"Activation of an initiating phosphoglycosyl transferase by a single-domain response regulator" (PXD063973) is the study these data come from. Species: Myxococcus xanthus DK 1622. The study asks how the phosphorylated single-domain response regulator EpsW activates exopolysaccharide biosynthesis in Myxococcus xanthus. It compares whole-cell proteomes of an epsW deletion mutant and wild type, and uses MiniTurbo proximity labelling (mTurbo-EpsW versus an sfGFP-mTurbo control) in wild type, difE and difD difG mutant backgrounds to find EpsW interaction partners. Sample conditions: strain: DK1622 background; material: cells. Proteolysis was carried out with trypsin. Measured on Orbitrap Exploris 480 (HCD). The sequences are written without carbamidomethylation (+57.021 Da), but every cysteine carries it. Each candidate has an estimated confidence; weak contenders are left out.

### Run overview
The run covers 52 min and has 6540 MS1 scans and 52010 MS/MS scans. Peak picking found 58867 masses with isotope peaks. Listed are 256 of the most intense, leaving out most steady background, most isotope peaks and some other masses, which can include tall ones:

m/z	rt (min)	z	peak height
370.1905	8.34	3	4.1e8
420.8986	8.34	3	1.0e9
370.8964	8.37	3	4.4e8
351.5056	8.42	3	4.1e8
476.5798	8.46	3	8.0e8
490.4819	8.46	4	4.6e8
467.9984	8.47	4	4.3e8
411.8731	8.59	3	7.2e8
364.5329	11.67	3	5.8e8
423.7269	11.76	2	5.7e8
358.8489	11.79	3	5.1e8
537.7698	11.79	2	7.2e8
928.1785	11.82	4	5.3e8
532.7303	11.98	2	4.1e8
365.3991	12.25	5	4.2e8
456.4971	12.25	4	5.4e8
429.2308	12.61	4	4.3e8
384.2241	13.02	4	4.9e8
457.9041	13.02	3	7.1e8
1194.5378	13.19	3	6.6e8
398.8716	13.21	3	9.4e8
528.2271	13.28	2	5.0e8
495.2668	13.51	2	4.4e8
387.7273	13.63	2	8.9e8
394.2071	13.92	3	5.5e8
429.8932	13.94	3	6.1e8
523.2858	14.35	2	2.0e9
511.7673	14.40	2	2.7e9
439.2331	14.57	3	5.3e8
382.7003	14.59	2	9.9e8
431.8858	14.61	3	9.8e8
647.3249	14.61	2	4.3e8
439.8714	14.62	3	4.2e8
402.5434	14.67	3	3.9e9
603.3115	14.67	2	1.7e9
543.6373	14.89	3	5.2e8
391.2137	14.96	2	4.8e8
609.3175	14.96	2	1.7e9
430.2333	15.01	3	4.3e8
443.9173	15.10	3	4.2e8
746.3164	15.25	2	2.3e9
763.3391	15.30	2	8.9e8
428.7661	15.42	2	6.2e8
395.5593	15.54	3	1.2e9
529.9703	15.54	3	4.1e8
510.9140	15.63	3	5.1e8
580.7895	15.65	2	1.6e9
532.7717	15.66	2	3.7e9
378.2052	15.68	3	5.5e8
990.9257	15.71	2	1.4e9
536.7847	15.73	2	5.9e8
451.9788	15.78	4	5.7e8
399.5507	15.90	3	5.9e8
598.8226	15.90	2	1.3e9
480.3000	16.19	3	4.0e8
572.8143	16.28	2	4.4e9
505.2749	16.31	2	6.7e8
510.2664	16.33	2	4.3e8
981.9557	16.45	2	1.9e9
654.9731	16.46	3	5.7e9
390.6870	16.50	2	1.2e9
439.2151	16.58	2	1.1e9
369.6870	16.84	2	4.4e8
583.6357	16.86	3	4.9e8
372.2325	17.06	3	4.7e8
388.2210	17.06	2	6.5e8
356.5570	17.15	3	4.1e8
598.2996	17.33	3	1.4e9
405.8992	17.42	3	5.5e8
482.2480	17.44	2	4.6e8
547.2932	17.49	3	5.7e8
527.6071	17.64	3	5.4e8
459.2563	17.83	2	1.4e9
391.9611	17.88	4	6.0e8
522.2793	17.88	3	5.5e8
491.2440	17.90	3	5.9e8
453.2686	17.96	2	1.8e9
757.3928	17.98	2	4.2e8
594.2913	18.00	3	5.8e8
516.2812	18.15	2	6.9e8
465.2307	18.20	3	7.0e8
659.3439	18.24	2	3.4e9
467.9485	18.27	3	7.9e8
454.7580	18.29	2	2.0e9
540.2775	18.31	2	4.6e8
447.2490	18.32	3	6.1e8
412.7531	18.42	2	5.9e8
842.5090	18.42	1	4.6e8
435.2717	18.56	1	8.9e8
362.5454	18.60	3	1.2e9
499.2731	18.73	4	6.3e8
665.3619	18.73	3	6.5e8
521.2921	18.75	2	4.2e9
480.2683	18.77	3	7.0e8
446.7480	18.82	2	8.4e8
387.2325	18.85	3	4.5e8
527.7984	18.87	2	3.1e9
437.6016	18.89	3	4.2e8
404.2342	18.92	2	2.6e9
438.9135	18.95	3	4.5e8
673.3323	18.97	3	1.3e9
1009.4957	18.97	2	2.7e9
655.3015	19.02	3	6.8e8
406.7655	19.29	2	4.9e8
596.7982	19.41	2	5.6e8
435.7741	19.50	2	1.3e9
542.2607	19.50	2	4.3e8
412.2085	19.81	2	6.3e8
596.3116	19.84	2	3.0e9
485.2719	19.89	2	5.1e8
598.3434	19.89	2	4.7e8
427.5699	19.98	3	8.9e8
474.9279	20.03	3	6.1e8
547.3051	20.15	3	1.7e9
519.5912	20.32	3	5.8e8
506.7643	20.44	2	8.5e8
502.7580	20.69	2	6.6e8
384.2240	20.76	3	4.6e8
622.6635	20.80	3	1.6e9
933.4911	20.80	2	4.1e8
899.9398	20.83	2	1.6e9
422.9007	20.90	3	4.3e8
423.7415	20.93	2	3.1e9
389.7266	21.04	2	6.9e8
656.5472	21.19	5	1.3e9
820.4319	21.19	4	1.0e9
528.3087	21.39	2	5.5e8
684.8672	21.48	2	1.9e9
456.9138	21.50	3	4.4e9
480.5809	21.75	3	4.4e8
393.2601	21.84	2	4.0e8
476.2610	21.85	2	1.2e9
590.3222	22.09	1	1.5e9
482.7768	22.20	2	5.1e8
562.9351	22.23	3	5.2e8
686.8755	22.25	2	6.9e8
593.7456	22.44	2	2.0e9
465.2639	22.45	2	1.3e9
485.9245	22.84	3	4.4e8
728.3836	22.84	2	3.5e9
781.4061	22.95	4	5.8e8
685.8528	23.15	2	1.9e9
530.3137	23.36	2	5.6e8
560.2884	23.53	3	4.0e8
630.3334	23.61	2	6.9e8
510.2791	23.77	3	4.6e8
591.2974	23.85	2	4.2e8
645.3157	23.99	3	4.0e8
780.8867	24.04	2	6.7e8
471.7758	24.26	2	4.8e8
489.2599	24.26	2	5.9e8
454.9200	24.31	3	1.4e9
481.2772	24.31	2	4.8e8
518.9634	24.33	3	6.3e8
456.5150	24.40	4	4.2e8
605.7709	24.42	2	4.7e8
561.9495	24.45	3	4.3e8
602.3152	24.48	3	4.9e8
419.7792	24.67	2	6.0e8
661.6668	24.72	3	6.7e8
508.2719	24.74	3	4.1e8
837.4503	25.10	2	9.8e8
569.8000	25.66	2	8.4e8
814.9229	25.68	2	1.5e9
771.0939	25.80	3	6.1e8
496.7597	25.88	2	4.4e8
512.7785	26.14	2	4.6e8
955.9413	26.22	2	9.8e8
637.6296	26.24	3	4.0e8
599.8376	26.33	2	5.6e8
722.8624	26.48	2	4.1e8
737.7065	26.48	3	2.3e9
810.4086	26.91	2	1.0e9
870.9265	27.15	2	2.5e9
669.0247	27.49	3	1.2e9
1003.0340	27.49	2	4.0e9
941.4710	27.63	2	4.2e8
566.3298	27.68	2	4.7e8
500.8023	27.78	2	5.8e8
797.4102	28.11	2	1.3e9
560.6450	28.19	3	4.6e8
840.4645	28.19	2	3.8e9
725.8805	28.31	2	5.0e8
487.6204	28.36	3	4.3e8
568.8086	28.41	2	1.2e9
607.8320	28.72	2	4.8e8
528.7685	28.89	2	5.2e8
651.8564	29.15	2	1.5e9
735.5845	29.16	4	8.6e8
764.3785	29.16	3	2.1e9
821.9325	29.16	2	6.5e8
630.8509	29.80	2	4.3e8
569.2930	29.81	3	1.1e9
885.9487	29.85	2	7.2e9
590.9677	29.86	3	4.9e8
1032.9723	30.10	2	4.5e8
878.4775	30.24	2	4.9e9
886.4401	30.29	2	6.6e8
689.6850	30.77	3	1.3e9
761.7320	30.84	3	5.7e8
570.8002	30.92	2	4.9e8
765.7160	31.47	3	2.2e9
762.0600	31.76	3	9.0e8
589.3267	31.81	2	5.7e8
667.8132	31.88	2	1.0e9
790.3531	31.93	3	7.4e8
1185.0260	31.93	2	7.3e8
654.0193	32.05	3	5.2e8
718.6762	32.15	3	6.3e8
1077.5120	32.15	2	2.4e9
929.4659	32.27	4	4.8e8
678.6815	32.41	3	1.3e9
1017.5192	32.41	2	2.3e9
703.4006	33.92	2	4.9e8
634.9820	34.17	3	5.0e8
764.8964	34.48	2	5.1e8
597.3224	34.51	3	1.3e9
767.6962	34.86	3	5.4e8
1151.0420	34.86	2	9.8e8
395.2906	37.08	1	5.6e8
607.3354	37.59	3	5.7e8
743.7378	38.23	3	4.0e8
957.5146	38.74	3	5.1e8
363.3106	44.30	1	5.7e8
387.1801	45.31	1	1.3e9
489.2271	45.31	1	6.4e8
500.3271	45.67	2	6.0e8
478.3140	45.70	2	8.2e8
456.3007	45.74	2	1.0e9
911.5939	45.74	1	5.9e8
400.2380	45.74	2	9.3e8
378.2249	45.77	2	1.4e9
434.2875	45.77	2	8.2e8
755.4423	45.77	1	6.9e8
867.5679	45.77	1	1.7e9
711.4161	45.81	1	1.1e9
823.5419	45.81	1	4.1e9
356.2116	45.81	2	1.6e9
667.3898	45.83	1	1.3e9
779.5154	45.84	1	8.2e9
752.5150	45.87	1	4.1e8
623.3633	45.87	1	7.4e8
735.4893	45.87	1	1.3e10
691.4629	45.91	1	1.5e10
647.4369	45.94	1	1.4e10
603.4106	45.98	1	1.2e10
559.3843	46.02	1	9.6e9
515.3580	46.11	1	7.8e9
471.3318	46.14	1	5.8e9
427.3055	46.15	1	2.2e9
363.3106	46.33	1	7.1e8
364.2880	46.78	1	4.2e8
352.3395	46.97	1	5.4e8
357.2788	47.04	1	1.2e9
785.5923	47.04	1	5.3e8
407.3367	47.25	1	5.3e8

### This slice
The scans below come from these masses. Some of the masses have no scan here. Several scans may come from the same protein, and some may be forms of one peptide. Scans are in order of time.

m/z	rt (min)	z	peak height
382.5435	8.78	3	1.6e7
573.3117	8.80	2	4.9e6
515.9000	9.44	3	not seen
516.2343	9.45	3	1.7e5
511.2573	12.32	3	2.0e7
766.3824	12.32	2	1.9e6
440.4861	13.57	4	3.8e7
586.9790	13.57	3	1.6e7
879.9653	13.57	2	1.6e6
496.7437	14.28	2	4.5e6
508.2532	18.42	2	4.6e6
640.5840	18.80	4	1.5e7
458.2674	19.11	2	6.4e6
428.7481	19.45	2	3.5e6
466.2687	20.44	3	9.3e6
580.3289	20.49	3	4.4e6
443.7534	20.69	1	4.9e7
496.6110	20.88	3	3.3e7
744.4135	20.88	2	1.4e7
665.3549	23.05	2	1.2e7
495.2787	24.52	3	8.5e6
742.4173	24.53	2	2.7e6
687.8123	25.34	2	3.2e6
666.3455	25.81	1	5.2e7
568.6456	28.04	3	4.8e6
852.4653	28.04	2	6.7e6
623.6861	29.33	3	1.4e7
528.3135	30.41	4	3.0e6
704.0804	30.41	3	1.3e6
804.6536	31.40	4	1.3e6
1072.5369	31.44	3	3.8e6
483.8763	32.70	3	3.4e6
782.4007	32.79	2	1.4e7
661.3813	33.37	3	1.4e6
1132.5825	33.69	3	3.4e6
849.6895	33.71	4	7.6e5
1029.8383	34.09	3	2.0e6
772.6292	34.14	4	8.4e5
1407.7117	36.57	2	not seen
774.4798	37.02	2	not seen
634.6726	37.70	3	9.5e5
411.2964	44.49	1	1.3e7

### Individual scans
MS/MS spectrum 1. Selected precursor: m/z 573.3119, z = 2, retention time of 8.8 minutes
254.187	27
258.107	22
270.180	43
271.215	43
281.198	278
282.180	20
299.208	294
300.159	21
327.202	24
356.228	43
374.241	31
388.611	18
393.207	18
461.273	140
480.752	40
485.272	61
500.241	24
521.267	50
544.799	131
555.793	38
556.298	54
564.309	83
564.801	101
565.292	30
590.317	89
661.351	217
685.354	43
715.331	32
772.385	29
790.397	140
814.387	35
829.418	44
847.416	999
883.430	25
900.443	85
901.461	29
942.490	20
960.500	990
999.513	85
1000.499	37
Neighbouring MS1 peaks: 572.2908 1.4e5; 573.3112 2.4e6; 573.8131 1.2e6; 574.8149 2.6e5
Peaks accounted for:
y3 +QVK	374.241
y4 +S	461.273
y5 +E	590.317
y6 +A	661.351
y7 +E	790.397
y8 +G	847.416
y9 +L	960.500
y9²⁺	480.752
y10²⁺ +K	544.799
b3 +GKL	299.208
b4 +G	356.228
b5 +E	485.272
b7 +AE	685.354
b8 +S	772.385
b9 +Q	900.443
b10 +V	999.513
y9-H2O	942.490
b3-H2O	281.198
b3-NH3	282.180
a3	271.215
prec-H2O²⁺	564.309
prec-NH3²⁺	564.801
internal-GEA	258.107
Suggested sequence: GKLGEAESQVK
Reliability: near certain

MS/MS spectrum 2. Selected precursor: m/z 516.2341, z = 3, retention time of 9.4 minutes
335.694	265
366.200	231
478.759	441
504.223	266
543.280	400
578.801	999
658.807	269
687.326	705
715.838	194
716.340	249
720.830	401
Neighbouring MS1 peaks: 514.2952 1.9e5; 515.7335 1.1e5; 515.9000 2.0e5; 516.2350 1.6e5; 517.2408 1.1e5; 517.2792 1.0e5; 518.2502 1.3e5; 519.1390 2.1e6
Peaks accounted for:
y7²⁺	478.759
y8²⁺ +E	543.280
y9²⁺ +A	578.801
y11²⁺ +GC	687.326
y12²⁺ +G	715.838
y12²⁺+i	716.340
Suggested sequence: DGGCAEYRVEHPR as its M+1 isotope
Reliability: near certain

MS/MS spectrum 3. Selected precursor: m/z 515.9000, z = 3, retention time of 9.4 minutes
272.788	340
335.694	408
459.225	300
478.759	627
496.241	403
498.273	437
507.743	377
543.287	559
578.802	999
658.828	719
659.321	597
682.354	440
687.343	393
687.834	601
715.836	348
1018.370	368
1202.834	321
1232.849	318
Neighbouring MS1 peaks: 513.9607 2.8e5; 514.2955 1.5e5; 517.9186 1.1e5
Peaks accounted for:
y7²⁺	478.759
y8²⁺ +E	543.287
y9²⁺ +A	578.802
y12²⁺ +GGC	715.836
Suggested sequence: DGGCAEYRVEHPR
Reliability: very likely

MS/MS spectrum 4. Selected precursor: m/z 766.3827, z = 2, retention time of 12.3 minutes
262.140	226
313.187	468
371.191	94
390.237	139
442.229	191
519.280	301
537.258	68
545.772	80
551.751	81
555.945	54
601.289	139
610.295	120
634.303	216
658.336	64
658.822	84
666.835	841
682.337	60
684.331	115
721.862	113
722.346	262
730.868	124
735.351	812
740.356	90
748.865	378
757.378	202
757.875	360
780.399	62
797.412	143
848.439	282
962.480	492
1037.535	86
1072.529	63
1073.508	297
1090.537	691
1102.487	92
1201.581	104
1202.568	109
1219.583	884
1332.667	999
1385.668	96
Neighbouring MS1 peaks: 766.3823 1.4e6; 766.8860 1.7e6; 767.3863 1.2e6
Peaks accounted for:
y2 +DK	262.140
y3 +K	390.237
y4 +E	519.280
y5 +D	634.303
y6 +T	735.351
y7 +I	848.439
y8 +N	962.480
y9 +Q	1090.537
y9²⁺	545.772
y10 +E	1219.583
y10²⁺	610.295
y11 +L	1332.667
y11²⁺	666.835
y12²⁺ +Q	730.868
b3 +AQL	313.187
b4 +E	442.229
b6 +QN	684.331
b7 +I	797.412
b12	1385.668
y9-H2O	1072.529
y9-NH3	1073.508
y9-NH3²⁺	537.258
y10-H2O	1201.581
y10-NH3	1202.568
y10-H2O²⁺	601.289
y12-H2O²⁺	721.862
y12-NH3²⁺	722.346
b7-NH3	780.399
prec-H2O²⁺	757.378
prec-NH3²⁺	757.875
internal-QLE	371.191
Suggested sequence: AQLEQNITDEKDK
Reliability: near certain

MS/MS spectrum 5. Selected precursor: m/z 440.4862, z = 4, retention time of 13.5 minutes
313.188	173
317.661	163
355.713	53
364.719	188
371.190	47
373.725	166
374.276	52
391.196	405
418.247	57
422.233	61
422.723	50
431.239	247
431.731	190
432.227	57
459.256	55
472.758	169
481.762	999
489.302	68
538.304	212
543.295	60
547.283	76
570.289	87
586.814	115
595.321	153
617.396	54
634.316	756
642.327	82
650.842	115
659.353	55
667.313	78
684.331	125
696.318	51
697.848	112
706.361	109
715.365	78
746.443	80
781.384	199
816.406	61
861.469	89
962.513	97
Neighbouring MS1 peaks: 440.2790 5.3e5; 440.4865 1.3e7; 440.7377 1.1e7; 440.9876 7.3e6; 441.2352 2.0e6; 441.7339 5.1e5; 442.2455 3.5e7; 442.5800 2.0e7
Against scan 4, this peptide measures about 227.16 Da heavier. Shared peaks include scan 4's b3 and b6. Shifted by that mass: scan 4's y2 to 489.302 (y4 here), y3 to 617.396 (y5 here), y4 to 746.443 (y6 here), y5 to 861.469 (y7 here), y6 to 962.513 (y8 here).
Peaks accounted for:
y3 +KVK	374.276
y4 +D	489.302
y5 +K	617.396
y6 +E	746.443
y6²⁺	373.725
y7 +D	861.469
y7²⁺	431.239
y8 +T	962.513
y8²⁺	481.762
y9²⁺ +I	538.304
y10²⁺ +N	595.321
y11²⁺ +Q	659.353
b3 +AQL	313.188
b5 +EQ	570.289
b6 +N	684.331
y6-H2O²⁺	364.719
y7-H2O²⁺	422.233
y7-NH3²⁺	422.723
y8-H2O²⁺	472.758
y10-NH3²⁺	586.814
y11-NH3²⁺	650.842
y12-NH3²⁺	715.365
b6-NH3	667.313
internal-QLE	371.190
Suggested sequence: AQLEQNITDEKDKVK
Reliability: near certain

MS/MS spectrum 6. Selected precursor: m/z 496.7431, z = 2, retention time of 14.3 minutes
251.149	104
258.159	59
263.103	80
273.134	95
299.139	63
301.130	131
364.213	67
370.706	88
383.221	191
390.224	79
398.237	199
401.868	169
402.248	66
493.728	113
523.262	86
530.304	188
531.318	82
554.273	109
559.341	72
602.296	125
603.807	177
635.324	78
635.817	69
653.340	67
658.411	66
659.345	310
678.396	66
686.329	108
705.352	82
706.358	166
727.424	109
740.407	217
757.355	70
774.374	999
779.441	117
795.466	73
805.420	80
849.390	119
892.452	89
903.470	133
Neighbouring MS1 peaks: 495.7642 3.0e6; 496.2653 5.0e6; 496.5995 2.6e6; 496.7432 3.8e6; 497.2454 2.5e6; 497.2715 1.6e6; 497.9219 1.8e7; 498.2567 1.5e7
Peaks accounted for:
y3 +NIR	402.248
y4 +Q	530.304
y5 +E	659.345
y6 +D	774.374
y6-NH3	757.355
Suggested sequence: AFDEQNIR
Reliability: near certain

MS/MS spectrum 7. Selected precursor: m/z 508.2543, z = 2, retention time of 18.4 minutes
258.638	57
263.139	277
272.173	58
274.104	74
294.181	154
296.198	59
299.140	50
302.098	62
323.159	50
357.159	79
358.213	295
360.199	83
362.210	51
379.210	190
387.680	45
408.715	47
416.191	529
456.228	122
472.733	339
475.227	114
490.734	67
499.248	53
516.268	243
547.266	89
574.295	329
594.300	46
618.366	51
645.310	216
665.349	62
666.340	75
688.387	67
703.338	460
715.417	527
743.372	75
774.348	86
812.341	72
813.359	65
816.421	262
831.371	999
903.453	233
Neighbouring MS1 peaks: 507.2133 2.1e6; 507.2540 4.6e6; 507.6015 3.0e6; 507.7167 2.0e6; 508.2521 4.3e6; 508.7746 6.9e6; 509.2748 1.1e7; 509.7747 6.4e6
Peaks accounted for:
y3 +GFR	379.210
prec-H2O²⁺	499.248
Suggested sequence: TFASMVGFR
Reliability: toss-up

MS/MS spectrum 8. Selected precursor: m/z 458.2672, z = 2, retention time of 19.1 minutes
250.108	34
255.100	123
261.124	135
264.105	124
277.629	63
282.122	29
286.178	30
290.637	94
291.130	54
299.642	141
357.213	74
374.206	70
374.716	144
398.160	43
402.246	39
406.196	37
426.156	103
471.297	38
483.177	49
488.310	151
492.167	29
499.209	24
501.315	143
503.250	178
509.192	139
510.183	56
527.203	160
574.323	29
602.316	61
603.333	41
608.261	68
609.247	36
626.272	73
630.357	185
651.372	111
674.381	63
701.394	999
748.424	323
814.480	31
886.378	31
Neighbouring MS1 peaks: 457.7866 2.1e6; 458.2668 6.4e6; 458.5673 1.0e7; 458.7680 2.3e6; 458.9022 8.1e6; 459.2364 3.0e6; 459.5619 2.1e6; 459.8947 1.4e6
Peaks accounted for:
y3 +NLR	402.246
y4 +V	501.315
y5 +E	630.357
y6 +A	701.394
y7 +L	814.480
b3 +TLA	286.178
Suggested sequence: TLAEVNLR
Reliability: near certain

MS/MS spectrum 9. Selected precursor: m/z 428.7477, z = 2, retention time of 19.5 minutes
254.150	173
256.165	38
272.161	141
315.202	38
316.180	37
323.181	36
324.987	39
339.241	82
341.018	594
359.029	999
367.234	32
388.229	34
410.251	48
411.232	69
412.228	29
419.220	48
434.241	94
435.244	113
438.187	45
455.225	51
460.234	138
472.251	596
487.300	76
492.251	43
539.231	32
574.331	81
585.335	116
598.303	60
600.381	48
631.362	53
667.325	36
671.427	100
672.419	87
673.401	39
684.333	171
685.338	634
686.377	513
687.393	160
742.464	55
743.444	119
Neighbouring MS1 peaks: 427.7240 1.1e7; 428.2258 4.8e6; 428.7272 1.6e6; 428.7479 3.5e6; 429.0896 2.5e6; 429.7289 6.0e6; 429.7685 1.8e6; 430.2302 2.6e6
Peaks accounted for:
y4	472.251
y5 +L	585.335
y6 +T	686.377
b3 +GIT	272.161
y4-NH3	455.225
b3-H2O	254.150
b4-H2O	367.234
Suggested sequence: GITLPEAR
Reliability: likely

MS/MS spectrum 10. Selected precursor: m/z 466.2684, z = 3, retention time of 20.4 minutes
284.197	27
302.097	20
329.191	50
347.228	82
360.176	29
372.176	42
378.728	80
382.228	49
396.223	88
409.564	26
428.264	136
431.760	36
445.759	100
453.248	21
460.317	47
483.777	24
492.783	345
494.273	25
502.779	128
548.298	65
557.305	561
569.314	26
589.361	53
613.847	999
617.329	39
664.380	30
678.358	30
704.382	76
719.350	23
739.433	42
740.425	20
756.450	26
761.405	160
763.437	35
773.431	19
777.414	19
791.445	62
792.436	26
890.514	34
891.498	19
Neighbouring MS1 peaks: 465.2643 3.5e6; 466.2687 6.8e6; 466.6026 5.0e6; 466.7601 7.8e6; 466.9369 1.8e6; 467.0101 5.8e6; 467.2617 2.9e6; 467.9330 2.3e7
Peaks accounted for:
y3 +PGR	329.191
y7	756.450
y7²⁺	378.728
y8²⁺ +V	428.264
y9²⁺ +E	492.783
y10²⁺ +E	557.305
y11²⁺ +L	613.847
y11³⁺	409.564
b3 +AVL	284.197
y5-NH3	569.314
y9-H2O²⁺	483.777
y10-H2O²⁺	548.298
internal-LEE	372.176
Suggested sequence: AVLEEVGLTRPGR
Reliability: near certain
Probable second peptide in the scan: VKHPSEIVNVGDEITVK (4+), giving y3 347.228, b6 678.358, y6 704.382, y7 761.405, b7 791.445, b8 890.514

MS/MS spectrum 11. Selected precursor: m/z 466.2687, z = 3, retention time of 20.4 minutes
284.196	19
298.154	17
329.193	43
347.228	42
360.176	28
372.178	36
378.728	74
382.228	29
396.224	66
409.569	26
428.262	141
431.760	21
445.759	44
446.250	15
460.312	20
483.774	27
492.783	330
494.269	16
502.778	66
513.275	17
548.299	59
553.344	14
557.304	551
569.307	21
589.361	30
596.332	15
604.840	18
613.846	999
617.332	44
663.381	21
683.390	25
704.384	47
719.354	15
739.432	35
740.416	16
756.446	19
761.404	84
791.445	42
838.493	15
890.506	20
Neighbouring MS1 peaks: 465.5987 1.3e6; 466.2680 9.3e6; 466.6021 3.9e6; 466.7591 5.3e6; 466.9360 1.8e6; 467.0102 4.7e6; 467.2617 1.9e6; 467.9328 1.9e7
The same precursor as scan 10 and at about the same time. The peaks in common include scan 10's y3, y7, y7²⁺, y8²⁺, y9²⁺, y10²⁺, y11²⁺ and y11³⁺.
Peaks accounted for:
y3 +PGR	329.193
y7	756.446
y7²⁺	378.728
y8²⁺ +V	428.262
y9²⁺ +E	492.783
y10²⁺ +E	557.304
y11²⁺ +L	613.846
y11³⁺	409.569
y12²⁺ +V	663.381
b3 +AVL	284.196
y8-NH3	838.493
y9-H2O²⁺	483.774
y10-H2O²⁺	548.299
y11-H2O²⁺	604.840
internal-LEE	372.178
Suggested sequence: AVLEEVGLTRPGR
Reliability: near certain
Probable second peptide in the scan: VKHPSEIVNVGDEITVK (4+), giving y3 347.228, y4 460.312, y6 704.384, y7 761.404, b7 791.445, b8 890.506

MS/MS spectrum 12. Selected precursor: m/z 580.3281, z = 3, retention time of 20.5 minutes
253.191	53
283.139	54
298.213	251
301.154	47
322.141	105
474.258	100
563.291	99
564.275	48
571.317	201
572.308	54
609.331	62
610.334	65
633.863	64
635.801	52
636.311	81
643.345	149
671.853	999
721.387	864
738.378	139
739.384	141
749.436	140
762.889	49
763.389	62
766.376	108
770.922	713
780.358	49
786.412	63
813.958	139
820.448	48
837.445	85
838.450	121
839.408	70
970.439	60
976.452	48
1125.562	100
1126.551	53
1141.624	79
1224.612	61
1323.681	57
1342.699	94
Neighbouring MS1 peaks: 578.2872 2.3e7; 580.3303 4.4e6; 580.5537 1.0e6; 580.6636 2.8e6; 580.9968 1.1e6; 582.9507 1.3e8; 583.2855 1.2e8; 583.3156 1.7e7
Peaks accounted for:
y10	1141.624
y10²⁺	571.317
y12²⁺ +GS	643.345
y13 +G	1342.699
y13²⁺	671.853
y14²⁺ +V	721.387
y15²⁺ +V	770.922
b3 +VVV	298.213
internal-VGGS	301.154
Suggested sequence: VVVVGGSPAVREELEAK
Reliability: very likely

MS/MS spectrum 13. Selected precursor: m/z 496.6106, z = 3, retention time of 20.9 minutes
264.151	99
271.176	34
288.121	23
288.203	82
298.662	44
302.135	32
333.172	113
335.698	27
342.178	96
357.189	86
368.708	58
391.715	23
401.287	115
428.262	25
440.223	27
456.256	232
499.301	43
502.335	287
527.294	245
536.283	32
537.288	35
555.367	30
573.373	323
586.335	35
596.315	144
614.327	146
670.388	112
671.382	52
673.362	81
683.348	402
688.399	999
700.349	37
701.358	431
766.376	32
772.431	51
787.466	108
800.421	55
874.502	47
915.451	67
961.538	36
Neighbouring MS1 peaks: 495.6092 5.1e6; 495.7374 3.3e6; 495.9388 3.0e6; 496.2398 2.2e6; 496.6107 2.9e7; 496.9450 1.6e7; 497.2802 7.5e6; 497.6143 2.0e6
Peaks accounted for:
y2 +LR	288.203
y3 +L	401.287
y4 +T	502.335
y5 +A	573.373
y6 +D	688.399
y7 +V	787.466
y8 +S	874.502
y9 +S	961.538
b3 +RAE	357.189
b4 +V	456.256
b5 +A	527.294
b5²⁺	264.151
b6 +S	614.327
b7 +S	701.358
b8 +V	800.421
b9 +D	915.451
y2-NH3	271.176
y5-H2O	555.367
y6-H2O	670.388
y6-H2O²⁺	335.698
b6-H2O	596.315
b6-H2O²⁺	298.662
b7-H2O	683.348
b7-H2O²⁺	342.178
b8-H2O²⁺	391.715
a4	428.262
a5	499.301
a6	586.335
a7	673.362
a8	772.431
internal-DAT	288.121
internal-SVD	302.135
Suggested sequence: RAEVASSVDATLLR
Reliability: near certain

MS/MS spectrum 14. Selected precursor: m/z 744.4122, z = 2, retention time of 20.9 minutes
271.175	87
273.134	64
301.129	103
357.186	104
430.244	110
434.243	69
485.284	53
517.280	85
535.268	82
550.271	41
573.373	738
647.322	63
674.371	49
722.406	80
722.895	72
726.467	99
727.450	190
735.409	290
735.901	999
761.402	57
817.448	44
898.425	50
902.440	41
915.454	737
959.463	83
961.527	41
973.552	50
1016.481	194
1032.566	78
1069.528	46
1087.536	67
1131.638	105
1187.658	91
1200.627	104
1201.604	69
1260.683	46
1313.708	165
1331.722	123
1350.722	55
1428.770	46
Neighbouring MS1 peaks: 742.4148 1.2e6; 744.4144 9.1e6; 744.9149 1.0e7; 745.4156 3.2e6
The same neutral mass as scan 13, at another charge and at about the same time. Shared peaks include that scan's b3, b9, y5 and y9.
Peaks accounted for:
y5	573.373
y9	961.527
y10 +A	1032.566
y11 +V	1131.638
y12 +E	1260.683
y13 +A	1331.722
b3 +RAE	357.186
b9	915.454
b11 +AT	1087.536
b12 +L	1200.627
b13 +L	1313.708
y2-NH3	271.175
b9-NH3	898.425
b11-H2O	1069.528
b11-H2O²⁺	535.268
prec-H2O²⁺	735.409
prec-NH3²⁺	735.901
Suggested sequence: RAEVASSVDATLLR
Reliability: near certain

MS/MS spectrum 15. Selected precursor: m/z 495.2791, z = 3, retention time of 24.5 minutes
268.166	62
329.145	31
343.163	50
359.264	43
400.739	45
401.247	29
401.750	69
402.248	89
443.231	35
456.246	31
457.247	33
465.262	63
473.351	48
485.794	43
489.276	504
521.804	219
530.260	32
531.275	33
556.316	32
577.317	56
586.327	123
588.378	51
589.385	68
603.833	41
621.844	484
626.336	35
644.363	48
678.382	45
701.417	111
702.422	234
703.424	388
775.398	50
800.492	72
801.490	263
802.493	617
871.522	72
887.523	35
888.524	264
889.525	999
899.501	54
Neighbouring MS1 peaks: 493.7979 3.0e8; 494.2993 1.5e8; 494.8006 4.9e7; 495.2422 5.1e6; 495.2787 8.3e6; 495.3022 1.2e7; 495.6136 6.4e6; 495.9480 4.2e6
Peaks accounted for:
y4	402.248
y6 +EL	644.363
y7²⁺ +R	400.739
y8²⁺ +E	465.262
y9²⁺ +L	521.804
y10²⁺ +E	586.327
y11²⁺ +A	621.844
y12²⁺ +I	678.382
y10-H2O²⁺	577.317
prec-H2O³⁺	489.276
Suggested sequence: QIAELERELGVAR
Reliability: near certain
Probable second peptide in the scan: VSVNDLIVK (2+), giving y3 359.264, y6 701.417, y7 800.492, y8 887.523

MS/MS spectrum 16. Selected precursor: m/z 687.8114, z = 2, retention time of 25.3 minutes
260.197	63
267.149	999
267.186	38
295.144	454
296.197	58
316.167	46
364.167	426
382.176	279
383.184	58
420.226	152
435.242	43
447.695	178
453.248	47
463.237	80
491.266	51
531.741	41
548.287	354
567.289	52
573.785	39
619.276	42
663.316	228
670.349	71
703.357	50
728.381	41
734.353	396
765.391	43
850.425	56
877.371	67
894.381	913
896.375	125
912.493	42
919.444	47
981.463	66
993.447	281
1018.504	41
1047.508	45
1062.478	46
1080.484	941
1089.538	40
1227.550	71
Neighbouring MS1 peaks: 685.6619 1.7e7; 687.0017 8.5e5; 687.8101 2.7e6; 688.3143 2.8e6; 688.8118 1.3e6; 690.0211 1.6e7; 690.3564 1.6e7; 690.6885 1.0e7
Peaks accounted for:
y2 +LK	260.197
y3 +C	420.226
y4 +A	491.266
y5 +G	548.287
y6 +D	663.316
y7 +A	734.353
y8 +C	894.381
y8²⁺	447.695
y9 +V	993.447
y10 +S	1080.484
y11 +F	1227.550
b2 +FF	295.144
b3 +S	382.176
y10-H2O	1062.478
y10-H2O²⁺	531.741
b3-H2O	364.167
b4-H2O	463.237
a2	267.149
Suggested sequence: FFSVCADGACLK
Reliability: near certain

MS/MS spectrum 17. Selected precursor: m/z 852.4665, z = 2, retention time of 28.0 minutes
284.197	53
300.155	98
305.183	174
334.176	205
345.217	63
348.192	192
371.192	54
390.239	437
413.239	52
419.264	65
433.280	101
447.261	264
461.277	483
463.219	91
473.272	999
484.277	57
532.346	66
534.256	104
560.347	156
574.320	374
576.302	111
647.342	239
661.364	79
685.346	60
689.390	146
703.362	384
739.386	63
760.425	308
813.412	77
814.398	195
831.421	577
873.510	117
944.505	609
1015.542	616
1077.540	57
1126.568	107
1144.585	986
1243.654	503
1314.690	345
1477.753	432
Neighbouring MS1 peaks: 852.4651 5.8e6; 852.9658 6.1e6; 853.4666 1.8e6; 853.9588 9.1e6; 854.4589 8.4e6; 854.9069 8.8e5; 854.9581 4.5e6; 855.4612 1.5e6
Peaks accounted for:
y3 +ASK	305.183
y5 +PA	473.272
y6 +T	574.320
y7 +E	703.362
y8 +Q	831.421
y9 +L	944.505
y10 +A	1015.542
y11 +E	1144.585
y12 +V	1243.654
y13 +A	1314.690
y14 +Y	1477.753
y14²⁺	739.386
b3 +IIY	390.239
b4 +A	461.277
b5 +V	560.347
b6 +E	689.390
b7 +A	760.425
b8 +L	873.510
y7-H2O	685.346
y8-H2O	813.412
y8-NH3	814.398
y11-H2O	1126.568
a4	433.280
a5	532.346
internal-AVE	300.155
internal-YAV	334.176
internal-IYA	348.192
internal-LQE	371.192
internal-VEAL	413.239
internal-IYAV	447.261
internal-YAVE	463.219
Suggested sequence: IIYAVEALQETPAASK
Reliability: near certain

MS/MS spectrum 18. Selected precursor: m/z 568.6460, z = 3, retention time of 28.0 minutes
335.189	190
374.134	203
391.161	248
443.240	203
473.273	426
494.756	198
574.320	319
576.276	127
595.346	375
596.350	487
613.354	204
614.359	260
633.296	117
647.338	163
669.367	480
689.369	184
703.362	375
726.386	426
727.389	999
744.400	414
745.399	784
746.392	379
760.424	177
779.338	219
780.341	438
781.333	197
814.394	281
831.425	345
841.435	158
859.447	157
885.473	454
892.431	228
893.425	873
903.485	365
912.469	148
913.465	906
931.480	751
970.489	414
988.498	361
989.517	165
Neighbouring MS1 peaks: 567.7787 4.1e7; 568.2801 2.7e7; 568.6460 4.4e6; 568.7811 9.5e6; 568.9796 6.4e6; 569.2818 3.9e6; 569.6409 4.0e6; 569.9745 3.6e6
Same neutral mass as scan 17, at another charge and at about the same time. Shared peaks include scan 17's b7, y5, y6, y7 and y8.
Peaks accounted for:
y5	473.273
y6 +T	574.320
y7 +E	703.362
y8 +Q	831.425
b7	760.424
y8-NH3	814.394
Suggested sequence: IIYAVEALQETPAASK
Reliability: very likely

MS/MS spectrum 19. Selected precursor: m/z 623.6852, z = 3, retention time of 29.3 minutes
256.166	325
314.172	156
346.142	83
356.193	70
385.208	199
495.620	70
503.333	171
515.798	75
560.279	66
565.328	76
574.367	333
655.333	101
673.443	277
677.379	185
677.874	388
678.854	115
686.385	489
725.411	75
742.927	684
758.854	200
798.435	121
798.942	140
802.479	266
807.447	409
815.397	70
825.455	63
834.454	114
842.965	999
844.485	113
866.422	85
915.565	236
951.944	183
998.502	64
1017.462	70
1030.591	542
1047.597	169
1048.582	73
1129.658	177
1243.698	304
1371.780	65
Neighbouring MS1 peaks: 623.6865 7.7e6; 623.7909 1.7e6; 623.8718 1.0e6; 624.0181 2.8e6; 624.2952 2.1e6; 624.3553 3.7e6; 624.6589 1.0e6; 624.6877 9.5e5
Peaks accounted for:
y4	503.333
y5 +A	574.367
y6 +V	673.443
y7 +E	802.479
y8 +L	915.565
y9 +D	1030.591
y9²⁺	515.798
y10 +V	1129.658
y10²⁺	565.328
y11 +N	1243.698
y12²⁺ +Q	686.385
y13²⁺ +L	742.927
y14²⁺ +E	807.447
y15²⁺ +A	842.965
b3 +ALA	256.166
b4 +E	385.208
y12-H2O²⁺	677.379
y12-NH3²⁺	677.874
y14-H2O²⁺	798.435
y15-NH3²⁺	834.454
internal-LAE	314.172
internal-LQN	356.193
y14-H2O²⁺+i	798.942
Suggested sequence: ALAELQNVDLEVASLRK
Reliability: near certain

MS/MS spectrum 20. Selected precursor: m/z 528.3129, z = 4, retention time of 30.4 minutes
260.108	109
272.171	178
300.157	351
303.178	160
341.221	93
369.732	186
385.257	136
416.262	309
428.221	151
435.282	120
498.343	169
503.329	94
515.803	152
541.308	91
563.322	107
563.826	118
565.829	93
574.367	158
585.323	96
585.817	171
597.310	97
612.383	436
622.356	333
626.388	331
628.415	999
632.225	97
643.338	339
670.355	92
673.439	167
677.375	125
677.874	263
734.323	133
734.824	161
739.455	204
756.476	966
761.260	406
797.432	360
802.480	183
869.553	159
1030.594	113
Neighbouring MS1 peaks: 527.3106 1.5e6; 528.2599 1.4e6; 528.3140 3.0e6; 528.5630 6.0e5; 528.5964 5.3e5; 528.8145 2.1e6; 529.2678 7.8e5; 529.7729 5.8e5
Compared with scan 19, this peptide measures about 241.19 Da heavier. The peaks in common include scan 19's y4, y5, y6, y7, y9 and y9²⁺. Shifted by that mass: that scan's b4 to 626.388 (b6 here).
Peaks accounted for:
y4	503.329
y5 +A	574.367
y6 +V	673.439
y7 +E	802.480
y9 +DL	1030.594
y9²⁺	515.803
y11²⁺ +NV	622.356
b6	626.388
y12-H2O²⁺	677.375
y12-NH3²⁺	677.874
internal-EVA	300.157
Suggested sequence: LKALAELQNVDLEVASLRK
Reliability: very likely

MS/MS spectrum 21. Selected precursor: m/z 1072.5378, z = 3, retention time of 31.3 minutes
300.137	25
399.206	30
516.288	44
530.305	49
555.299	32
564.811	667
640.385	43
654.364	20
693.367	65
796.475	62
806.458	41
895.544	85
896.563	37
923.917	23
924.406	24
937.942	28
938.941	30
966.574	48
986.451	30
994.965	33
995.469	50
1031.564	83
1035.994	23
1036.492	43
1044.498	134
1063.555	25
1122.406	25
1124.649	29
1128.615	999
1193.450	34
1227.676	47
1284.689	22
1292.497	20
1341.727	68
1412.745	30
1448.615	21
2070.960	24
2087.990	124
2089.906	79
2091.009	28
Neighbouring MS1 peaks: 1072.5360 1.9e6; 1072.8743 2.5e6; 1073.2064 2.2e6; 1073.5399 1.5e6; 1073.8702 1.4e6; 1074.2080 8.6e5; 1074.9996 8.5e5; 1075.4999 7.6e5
Peaks accounted for:
y4	530.305
y5 +Y	693.367
y6 +L	806.458
y8 +PQ	1031.564
y8²⁺	516.288
y9 +P	1128.615
y9²⁺	564.811
y10 +V	1227.676
y11 +N	1341.727
b6	640.385
b8 +GV	796.475
b9 +V	895.544
b10 +A	966.574
b12 +GT	1124.649
b13 +C	1284.689
b14 +Q	1412.745
b18²⁺	937.942
b19²⁺ +N	994.965
b20 +V	2087.990
b20²⁺	1044.498
b19-NH3²⁺	986.451
b20-NH3	2070.960
b20-NH3²⁺	1035.994
internal-PAM	300.137
internal-PAMV	399.206
internal-PAMVGV	555.299
b19²⁺+i	995.469
b20-NH3²⁺+i	1036.492
Suggested sequence: KLPAMVGVVAGTCQGCNMNVPPQLYNQLR
Reliability: near certain

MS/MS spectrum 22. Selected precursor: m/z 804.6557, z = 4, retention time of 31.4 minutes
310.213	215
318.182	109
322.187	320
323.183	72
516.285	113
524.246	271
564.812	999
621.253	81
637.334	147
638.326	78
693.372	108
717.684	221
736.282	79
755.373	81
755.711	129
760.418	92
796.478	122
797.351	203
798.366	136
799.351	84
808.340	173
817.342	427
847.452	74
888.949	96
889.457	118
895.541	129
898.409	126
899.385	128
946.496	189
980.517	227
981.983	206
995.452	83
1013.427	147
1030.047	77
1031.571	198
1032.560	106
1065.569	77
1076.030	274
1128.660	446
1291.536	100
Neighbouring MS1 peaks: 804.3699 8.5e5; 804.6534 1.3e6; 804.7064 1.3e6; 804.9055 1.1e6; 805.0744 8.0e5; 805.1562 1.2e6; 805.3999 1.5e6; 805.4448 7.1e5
The same neutral mass as scan 21, at another charge and at about the same time. Shared peaks include that scan's b8, b9, y5, y8, y8²⁺ and y9²⁺.
Peaks accounted for:
y5	693.372
y8 +PQL	1031.571
y8²⁺	516.285
y9²⁺ +P	564.812
b8	796.478
b9 +V	895.541
Suggested sequence: KLPAMVGVVAGTCQGCNMNVPPQLYNQLR
Reliability: toss-up
Probable second peptide in the scan: LTLVSTYPGTSYDDTCLSDFR (3+), giving y2 322.187, y4 524.246, y5 637.334, y7 898.409, y10 1291.536

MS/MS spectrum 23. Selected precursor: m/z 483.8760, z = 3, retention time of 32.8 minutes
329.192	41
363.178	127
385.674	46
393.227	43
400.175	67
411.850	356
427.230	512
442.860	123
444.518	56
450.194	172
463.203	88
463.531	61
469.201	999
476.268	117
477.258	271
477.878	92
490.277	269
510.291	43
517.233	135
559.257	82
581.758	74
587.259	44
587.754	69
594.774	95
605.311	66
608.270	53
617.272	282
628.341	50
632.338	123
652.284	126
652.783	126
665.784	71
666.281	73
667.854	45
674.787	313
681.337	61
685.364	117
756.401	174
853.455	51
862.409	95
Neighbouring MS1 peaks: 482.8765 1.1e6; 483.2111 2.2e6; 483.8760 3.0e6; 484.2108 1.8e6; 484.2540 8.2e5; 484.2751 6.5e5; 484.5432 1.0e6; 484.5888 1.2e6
Peaks accounted for: -
Suggested sequence: no reliable match

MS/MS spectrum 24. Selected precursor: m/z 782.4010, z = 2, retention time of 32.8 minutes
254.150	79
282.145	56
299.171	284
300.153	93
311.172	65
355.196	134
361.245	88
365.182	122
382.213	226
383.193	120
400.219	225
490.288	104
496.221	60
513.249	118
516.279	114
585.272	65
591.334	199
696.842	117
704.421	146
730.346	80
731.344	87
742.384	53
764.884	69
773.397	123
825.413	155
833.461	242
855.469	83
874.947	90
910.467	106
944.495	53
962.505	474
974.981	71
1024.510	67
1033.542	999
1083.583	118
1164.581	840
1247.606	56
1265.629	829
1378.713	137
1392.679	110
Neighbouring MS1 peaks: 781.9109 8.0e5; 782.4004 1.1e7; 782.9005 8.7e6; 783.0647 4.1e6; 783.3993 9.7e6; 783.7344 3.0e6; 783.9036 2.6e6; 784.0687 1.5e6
Peaks accounted for:
y3 +LTK	361.245
y4 +E	490.288
y5 +T	591.334
y6 +L	704.421
y7 +E	833.461
y8 +E	962.505
y9 +A	1033.542
y10 +M	1164.581
y11 +T	1265.629
y12 +L	1378.713
b3 +ANL	299.171
b4 +T	400.219
b7 +MAE	731.344
y8-H2O	944.495
b3-NH3	282.145
b4-H2O	382.213
b4-NH3	383.193
b5-H2O	513.249
b6-NH3	585.272
prec-H2O²⁺	773.397
Suggested sequence: ANLTMAEELTELTK
Reliability: near certain

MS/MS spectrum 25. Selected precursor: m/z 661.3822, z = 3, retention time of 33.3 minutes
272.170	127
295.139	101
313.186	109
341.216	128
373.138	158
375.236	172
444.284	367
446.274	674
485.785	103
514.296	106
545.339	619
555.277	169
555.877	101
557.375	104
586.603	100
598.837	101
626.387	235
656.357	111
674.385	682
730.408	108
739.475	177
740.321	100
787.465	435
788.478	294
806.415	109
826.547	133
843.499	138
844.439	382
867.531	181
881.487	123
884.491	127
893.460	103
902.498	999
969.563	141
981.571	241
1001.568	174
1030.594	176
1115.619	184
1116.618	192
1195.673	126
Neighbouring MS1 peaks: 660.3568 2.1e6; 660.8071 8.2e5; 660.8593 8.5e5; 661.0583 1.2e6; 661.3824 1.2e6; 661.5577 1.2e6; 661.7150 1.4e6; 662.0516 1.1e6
Against scan 20, the neutral mass is about 128.10 Da lighter. The peaks in common include scan 20's b6. Shifted by that mass: that scan's y4 to 375.236 (y3 here), y5 to 446.274 (y4 here), y6 to 545.339 (y5 here), y7 to 674.385 (y6 here), y9 to 902.498 (y8 here).
Peaks accounted for:
y3 +SLR	375.236
y4 +A	446.274
y5 +V	545.339
y6 +E	674.385
y7 +L	787.465
y8 +D	902.498
y9 +V	1001.568
y10 +N	1115.619
b6	626.387
b7 +L	739.475
b8 +Q	867.531
b9 +N	981.571
b11 +VD	1195.673
y8-H2O	884.491
y10+i	1116.618
Suggested sequence: LKALAELQNVDLEVASLR
Reliability: near certain

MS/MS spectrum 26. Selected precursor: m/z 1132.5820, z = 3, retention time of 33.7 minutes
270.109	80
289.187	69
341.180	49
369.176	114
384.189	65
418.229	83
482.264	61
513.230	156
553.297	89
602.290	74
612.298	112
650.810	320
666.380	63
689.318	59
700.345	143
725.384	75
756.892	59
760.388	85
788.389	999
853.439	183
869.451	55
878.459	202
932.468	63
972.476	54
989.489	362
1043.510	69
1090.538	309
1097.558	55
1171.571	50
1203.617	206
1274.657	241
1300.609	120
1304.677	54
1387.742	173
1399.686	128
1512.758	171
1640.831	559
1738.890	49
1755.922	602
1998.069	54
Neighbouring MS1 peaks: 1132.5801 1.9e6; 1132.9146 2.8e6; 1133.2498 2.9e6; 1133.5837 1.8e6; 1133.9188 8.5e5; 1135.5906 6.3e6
Peaks accounted for:
y3 +AAK	289.187
y4 +E	418.229
y9	932.468
y10 +G	989.489
y11 +T	1090.538
y12 +L	1203.617
y13 +A	1274.657
y14 +L	1387.742
y18	1755.922
y18²⁺	878.459
y26²⁺	1304.677
b6	602.290
b7 +S	689.318
b8 +V	788.389
b10 +PS	972.476
b11 +A	1043.510
b12 +Q	1171.571
b13 +E	1300.609
b13²⁺	650.810
b14 +V	1399.686
b14²⁺	700.345
b15 +L	1512.758
b15²⁺	756.892
b16 +Q	1640.831
y18-NH3	1738.890
internal-PGD	270.109
internal-PGDV	369.176
internal-PSAQ	384.189
internal-PGDVL	482.264
internal-PSAQE	513.230
internal-PGDVLA	553.297
internal-PSAQEV	612.298
Suggested sequence: RGDSSVSVPSAQEVLQPGDVLALTGTQDAVEAAK
Reliability: near certain

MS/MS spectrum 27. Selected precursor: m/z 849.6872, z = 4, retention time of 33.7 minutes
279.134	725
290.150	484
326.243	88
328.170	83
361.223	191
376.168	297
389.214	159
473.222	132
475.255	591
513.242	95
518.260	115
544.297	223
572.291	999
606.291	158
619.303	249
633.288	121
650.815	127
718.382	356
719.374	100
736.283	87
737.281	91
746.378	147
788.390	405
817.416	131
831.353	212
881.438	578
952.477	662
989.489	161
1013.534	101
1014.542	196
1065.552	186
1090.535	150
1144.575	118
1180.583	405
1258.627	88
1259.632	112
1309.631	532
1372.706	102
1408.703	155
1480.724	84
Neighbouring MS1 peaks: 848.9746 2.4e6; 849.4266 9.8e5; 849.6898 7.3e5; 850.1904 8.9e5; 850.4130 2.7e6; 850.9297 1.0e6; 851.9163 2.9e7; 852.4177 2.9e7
The same neutral mass as scan 26, in a different charge state and at about the same time. The peaks in common include scan 26's b8, b13²⁺, y10 and y11.
Peaks accounted for:
y10	989.489
y11 +T	1090.535
b8	788.390
b13²⁺	650.815
b23-H2O²⁺	1144.575
b30-H2O²⁺	1480.724
Suggested sequence: RGDSSVSVPSAQEVLQPGDVLALTGTQDAVEAAK
Reliability: toss-up

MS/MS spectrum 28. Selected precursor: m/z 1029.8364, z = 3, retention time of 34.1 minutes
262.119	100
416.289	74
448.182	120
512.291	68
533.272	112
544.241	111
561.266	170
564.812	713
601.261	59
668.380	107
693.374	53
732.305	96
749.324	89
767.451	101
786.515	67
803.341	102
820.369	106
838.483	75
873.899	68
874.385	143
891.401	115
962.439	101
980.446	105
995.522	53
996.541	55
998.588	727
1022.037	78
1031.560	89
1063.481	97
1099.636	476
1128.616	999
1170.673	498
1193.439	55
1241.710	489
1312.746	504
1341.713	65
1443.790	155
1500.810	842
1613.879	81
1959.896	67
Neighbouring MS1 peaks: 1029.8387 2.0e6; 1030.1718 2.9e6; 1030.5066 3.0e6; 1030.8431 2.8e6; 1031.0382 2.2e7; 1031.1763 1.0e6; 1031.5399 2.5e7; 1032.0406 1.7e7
Relative to scan 21, the neutral mass is about 128.10 Da lighter. The peaks in common include scan 21's y5, y8, y9, y9²⁺ and y11. Shifted by that mass: scan 21's b6 to 512.291 (b5 here), b8 to 668.380 (b7 here), b9 to 767.451 (b8 here), b10 to 838.483 (b9 here), b12 to 996.541 (b11 here).
Peaks accounted for:
y5	693.374
y8 +PQL	1031.560
y9 +P	1128.616
y9²⁺	564.812
y11 +NV	1341.713
b5	512.291
b7 +GV	668.380
b8 +V	767.451
b9 +A	838.483
b11 +GT	996.541
b19	1959.896
Suggested sequence: LPAMVGVVAGTCQGCNMNVPPQLYNQLR
Reliability: very likely

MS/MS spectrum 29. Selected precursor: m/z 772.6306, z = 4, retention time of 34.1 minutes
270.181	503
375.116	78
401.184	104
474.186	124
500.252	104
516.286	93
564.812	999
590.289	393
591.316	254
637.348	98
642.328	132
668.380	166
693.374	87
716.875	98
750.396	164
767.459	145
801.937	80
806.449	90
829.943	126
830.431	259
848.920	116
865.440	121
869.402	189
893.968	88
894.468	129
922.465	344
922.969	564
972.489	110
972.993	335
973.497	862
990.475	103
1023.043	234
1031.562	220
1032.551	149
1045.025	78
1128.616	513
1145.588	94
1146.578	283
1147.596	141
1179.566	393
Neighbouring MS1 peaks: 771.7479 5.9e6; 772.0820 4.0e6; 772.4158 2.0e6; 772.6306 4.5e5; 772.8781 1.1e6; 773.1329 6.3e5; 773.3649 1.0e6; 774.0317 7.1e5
Same neutral mass as scan 28, in a different charge state and at about the same time. The peaks in common include scan 28's b7, y5, y8, y9 and y9²⁺.
Peaks accounted for:
y5	693.374
y6 +L	806.449
y8 +PQ	1031.562
y8²⁺	516.286
y9 +P	1128.616
y9²⁺	564.812
b7	668.380
internal-VVA	270.181
Suggested sequence: LPAMVGVVAGTCQGCNMNVPPQLYNQLR
Reliability: toss-up
Probable second peptide in the scan: DDSGVFPGYTVPNVYDPM(ox)ISK (3+), giving b4 375.116, b5 474.186, y5 591.316, y7 869.402, y10 1179.566

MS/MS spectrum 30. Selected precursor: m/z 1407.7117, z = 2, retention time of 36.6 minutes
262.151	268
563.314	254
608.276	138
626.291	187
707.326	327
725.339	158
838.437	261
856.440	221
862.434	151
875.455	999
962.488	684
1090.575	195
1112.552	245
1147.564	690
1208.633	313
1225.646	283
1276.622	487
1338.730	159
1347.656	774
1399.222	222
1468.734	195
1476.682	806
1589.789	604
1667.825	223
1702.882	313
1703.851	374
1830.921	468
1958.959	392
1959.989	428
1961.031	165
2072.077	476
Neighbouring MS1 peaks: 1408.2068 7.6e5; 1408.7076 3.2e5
Peaks accounted for:
y2 +SR	262.151
y5 +STL	563.314
y8 +PSQ	875.455
y9 +S	962.488
y11 +GQ	1147.564
y12 +E	1276.622
y13 +A	1347.656
y14 +E	1476.682
y15 +L	1589.789
y16 +L	1702.882
y17 +Q	1830.921
y18 +Q	1958.959
y19 +L	2072.077
b8	856.440
b10 +QQ	1112.552
b11 +L	1225.646
b12 +L	1338.730
b15 +EAE	1667.825
b7-H2O	725.339
b8-H2O	838.437
b11-NH3	1208.633
prec-NH3²⁺	1399.222
Suggested sequence: EIGDQTVLQQLLEAEGQSPSQSTLSR
Reliability: near certain

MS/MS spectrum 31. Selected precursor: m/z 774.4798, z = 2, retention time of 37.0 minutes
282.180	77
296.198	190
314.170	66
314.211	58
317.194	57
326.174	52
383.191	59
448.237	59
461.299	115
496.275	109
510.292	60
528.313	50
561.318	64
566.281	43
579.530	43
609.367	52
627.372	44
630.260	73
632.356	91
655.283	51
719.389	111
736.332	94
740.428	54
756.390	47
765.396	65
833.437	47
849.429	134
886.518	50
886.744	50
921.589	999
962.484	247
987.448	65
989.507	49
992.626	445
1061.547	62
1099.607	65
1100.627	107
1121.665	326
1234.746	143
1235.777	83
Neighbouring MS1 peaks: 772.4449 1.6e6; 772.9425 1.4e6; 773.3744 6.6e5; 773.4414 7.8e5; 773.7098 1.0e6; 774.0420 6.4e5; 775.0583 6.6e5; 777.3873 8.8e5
Peaks accounted for:
y8	921.589
y8²⁺	461.299
y9 +A	992.626
y10 +E	1121.665
y11 +L	1234.746
b3 +VTI	314.211
b6 +LEA	627.372
b3-H2O	296.198
b6-H2O	609.367
internal-LEA	314.170
Suggested sequence: VTILEAPPNLLVIR
Reliability: very likely
Probable second peptide in the scan: GTPGMTGADLENLVNESALMAAR (3+), giving y3 317.194, y4 448.237, y5 561.318, y6 632.356, y7 719.389, y10 1061.547

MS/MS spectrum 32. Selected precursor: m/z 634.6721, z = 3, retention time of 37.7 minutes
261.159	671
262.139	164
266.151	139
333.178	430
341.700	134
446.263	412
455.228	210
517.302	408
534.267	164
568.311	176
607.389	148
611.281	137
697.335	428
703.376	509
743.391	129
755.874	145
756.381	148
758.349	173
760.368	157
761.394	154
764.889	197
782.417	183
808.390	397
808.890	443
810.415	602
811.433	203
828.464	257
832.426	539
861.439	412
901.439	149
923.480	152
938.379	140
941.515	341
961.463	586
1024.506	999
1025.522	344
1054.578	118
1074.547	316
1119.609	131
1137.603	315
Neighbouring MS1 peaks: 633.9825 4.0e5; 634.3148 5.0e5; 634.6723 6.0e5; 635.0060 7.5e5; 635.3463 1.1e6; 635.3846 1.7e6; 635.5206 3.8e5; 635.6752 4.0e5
Peaks accounted for:
y2 +DK	262.139
y3 +A	333.178
y4 +L	446.263
y5 +A	517.302
y6 +W	703.376
y7 +E	832.426
y8 +E	961.463
y9 +L	1074.547
y13²⁺	764.889
b2 +LF	261.159
b7	828.464
y13-H2O²⁺	755.874
y13-NH3²⁺	756.381
b7-NH3	811.433
internal-PQTQ	455.228
internal-PQTQL	568.311
Suggested sequence: LFLPQTQLEEWALADK
Reliability: near certain

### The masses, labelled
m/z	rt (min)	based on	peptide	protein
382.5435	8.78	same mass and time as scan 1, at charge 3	GKLGEAESQVK	Uncharacterized protein (Q1D0F8)
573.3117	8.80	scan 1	GKLGEAESQVK	Uncharacterized protein (Q1D0F8)
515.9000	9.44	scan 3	DGGCAEYRVEHPR	DUF2071 domain-containing protein (Q1D932)
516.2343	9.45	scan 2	DGGCAEYRVEHPR as its M+1 isotope	DUF2071 domain-containing protein (Q1D932)
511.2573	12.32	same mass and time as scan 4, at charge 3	AQLEQNITDEKDK	Uncharacterized protein (Q1D0F8)
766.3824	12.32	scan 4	AQLEQNITDEKDK	Uncharacterized protein (Q1D0F8)
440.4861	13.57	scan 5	AQLEQNITDEKDKVK	Uncharacterized protein (Q1D0F8)
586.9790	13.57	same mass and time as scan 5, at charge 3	AQLEQNITDEKDKVK	Uncharacterized protein (Q1D0F8)
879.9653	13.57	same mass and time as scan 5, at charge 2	AQLEQNITDEKDKVK	Uncharacterized protein (Q1D0F8)
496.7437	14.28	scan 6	AFDEQNIR	Transporter (Q1CXH1)
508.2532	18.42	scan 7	TFASMVGFR (uncertain)	DUF2071 domain-containing protein (Q1D932), if the peptide is right
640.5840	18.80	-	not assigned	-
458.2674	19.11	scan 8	TLAEVNLR	Transporter (Q1CXH1)
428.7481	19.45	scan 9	GITLPEAR (uncertain)	DUF2325 domain-containing protein (Q1D981), if the peptide is right
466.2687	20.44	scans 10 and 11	AVLEEVGLTRPGR	DUF2325 domain-containing protein (Q1D981)
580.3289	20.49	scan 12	VVVVGGSPAVREELEAK	DUF2325 domain-containing protein (Q1D981)
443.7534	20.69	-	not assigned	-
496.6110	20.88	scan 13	RAEVASSVDATLLR	Uncharacterized protein (Q1D0F8)
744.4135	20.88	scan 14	RAEVASSVDATLLR	Uncharacterized protein (Q1D0F8)
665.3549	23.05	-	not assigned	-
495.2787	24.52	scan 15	QIAELERELGVAR	Uncharacterized protein (Q1D0F8)
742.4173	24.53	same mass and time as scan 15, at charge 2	QIAELERELGVAR	Uncharacterized protein (Q1D0F8)
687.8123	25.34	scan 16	FFSVCADGACLK	DUF2325 domain-containing protein (Q1D981)
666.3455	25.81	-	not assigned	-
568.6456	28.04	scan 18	IIYAVEALQETPAASK	Uncharacterized protein (Q1D0F8)
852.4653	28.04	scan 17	IIYAVEALQETPAASK	Uncharacterized protein (Q1D0F8)
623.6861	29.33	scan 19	ALAELQNVDLEVASLRK	Uncharacterized protein (Q1D0F8)
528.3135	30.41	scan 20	LKALAELQNVDLEVASLRK	Uncharacterized protein (Q1D0F8)
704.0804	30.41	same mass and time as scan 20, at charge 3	LKALAELQNVDLEVASLRK	Uncharacterized protein (Q1D0F8)
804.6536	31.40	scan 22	KLPAMVGVVAGTCQGCNMNVPPQLYNQLR (uncertain)	Uncharacterized protein (Q1D0F8), if the peptide is right
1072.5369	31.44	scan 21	KLPAMVGVVAGTCQGCNMNVPPQLYNQLR	Uncharacterized protein (Q1D0F8)
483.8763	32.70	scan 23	not assigned	-
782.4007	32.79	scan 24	ANLTMAEELTELTK	Uncharacterized protein (Q1D0F8)
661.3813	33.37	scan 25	LKALAELQNVDLEVASLR	Uncharacterized protein (Q1D0F8)
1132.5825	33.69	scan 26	RGDSSVSVPSAQEVLQPGDVLALTGTQDAVEAAK	Transporter (Q1CXH1)
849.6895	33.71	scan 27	RGDSSVSVPSAQEVLQPGDVLALTGTQDAVEAAK (uncertain)	Transporter (Q1CXH1), if the peptide is right
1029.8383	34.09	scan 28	LPAMVGVVAGTCQGCNMNVPPQLYNQLR	Uncharacterized protein (Q1D0F8)
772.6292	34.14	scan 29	LPAMVGVVAGTCQGCNMNVPPQLYNQLR (uncertain)	Uncharacterized protein (Q1D0F8), if the peptide is right
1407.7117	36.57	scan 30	EIGDQTVLQQLLEAEGQSPSQSTLSR	argR
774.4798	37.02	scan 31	VTILEAPPNLLVIR	argR
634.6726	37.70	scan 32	LFLPQTQLEEWALADK	Uncharacterized protein (Q1D901)
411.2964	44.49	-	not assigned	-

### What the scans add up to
- Scans 1, 4, 5, 13, 14, 15, 17, 18, 19, 20, 21, 24, 25 and 28: 12 peptides of Uncharacterized protein (MXAN_5727, Q1D0F8). These scans cover residues 5-23, 31-43, 61-75, 103-116, 148-158, 164-177, 186-214 and 228-243 of its 243 residues. Scans 22 and 29 may belong here too.
- Scans 6, 8 and 26: 3 peptides of Transporter (MXAN_6785, Q1CXH1). These scans cover residues 136-143, 627-634 and 646-679 of its 699 residues. Scan 27 may belong here too.
- Scans 10, 11, 12 and 16: 3 peptides of DUF2325 domain-containing protein (MXAN_2573, Q1D981). These scans cover residues 27-39, 58-69 and 114-130 of its 211 residues. Scan 9 may belong here too.
- Scans 30 and 31: 2 peptides of Arginine repressor (argR, Q1D266). These scans cover residues 19-44 and 74-87 of its 144 residues.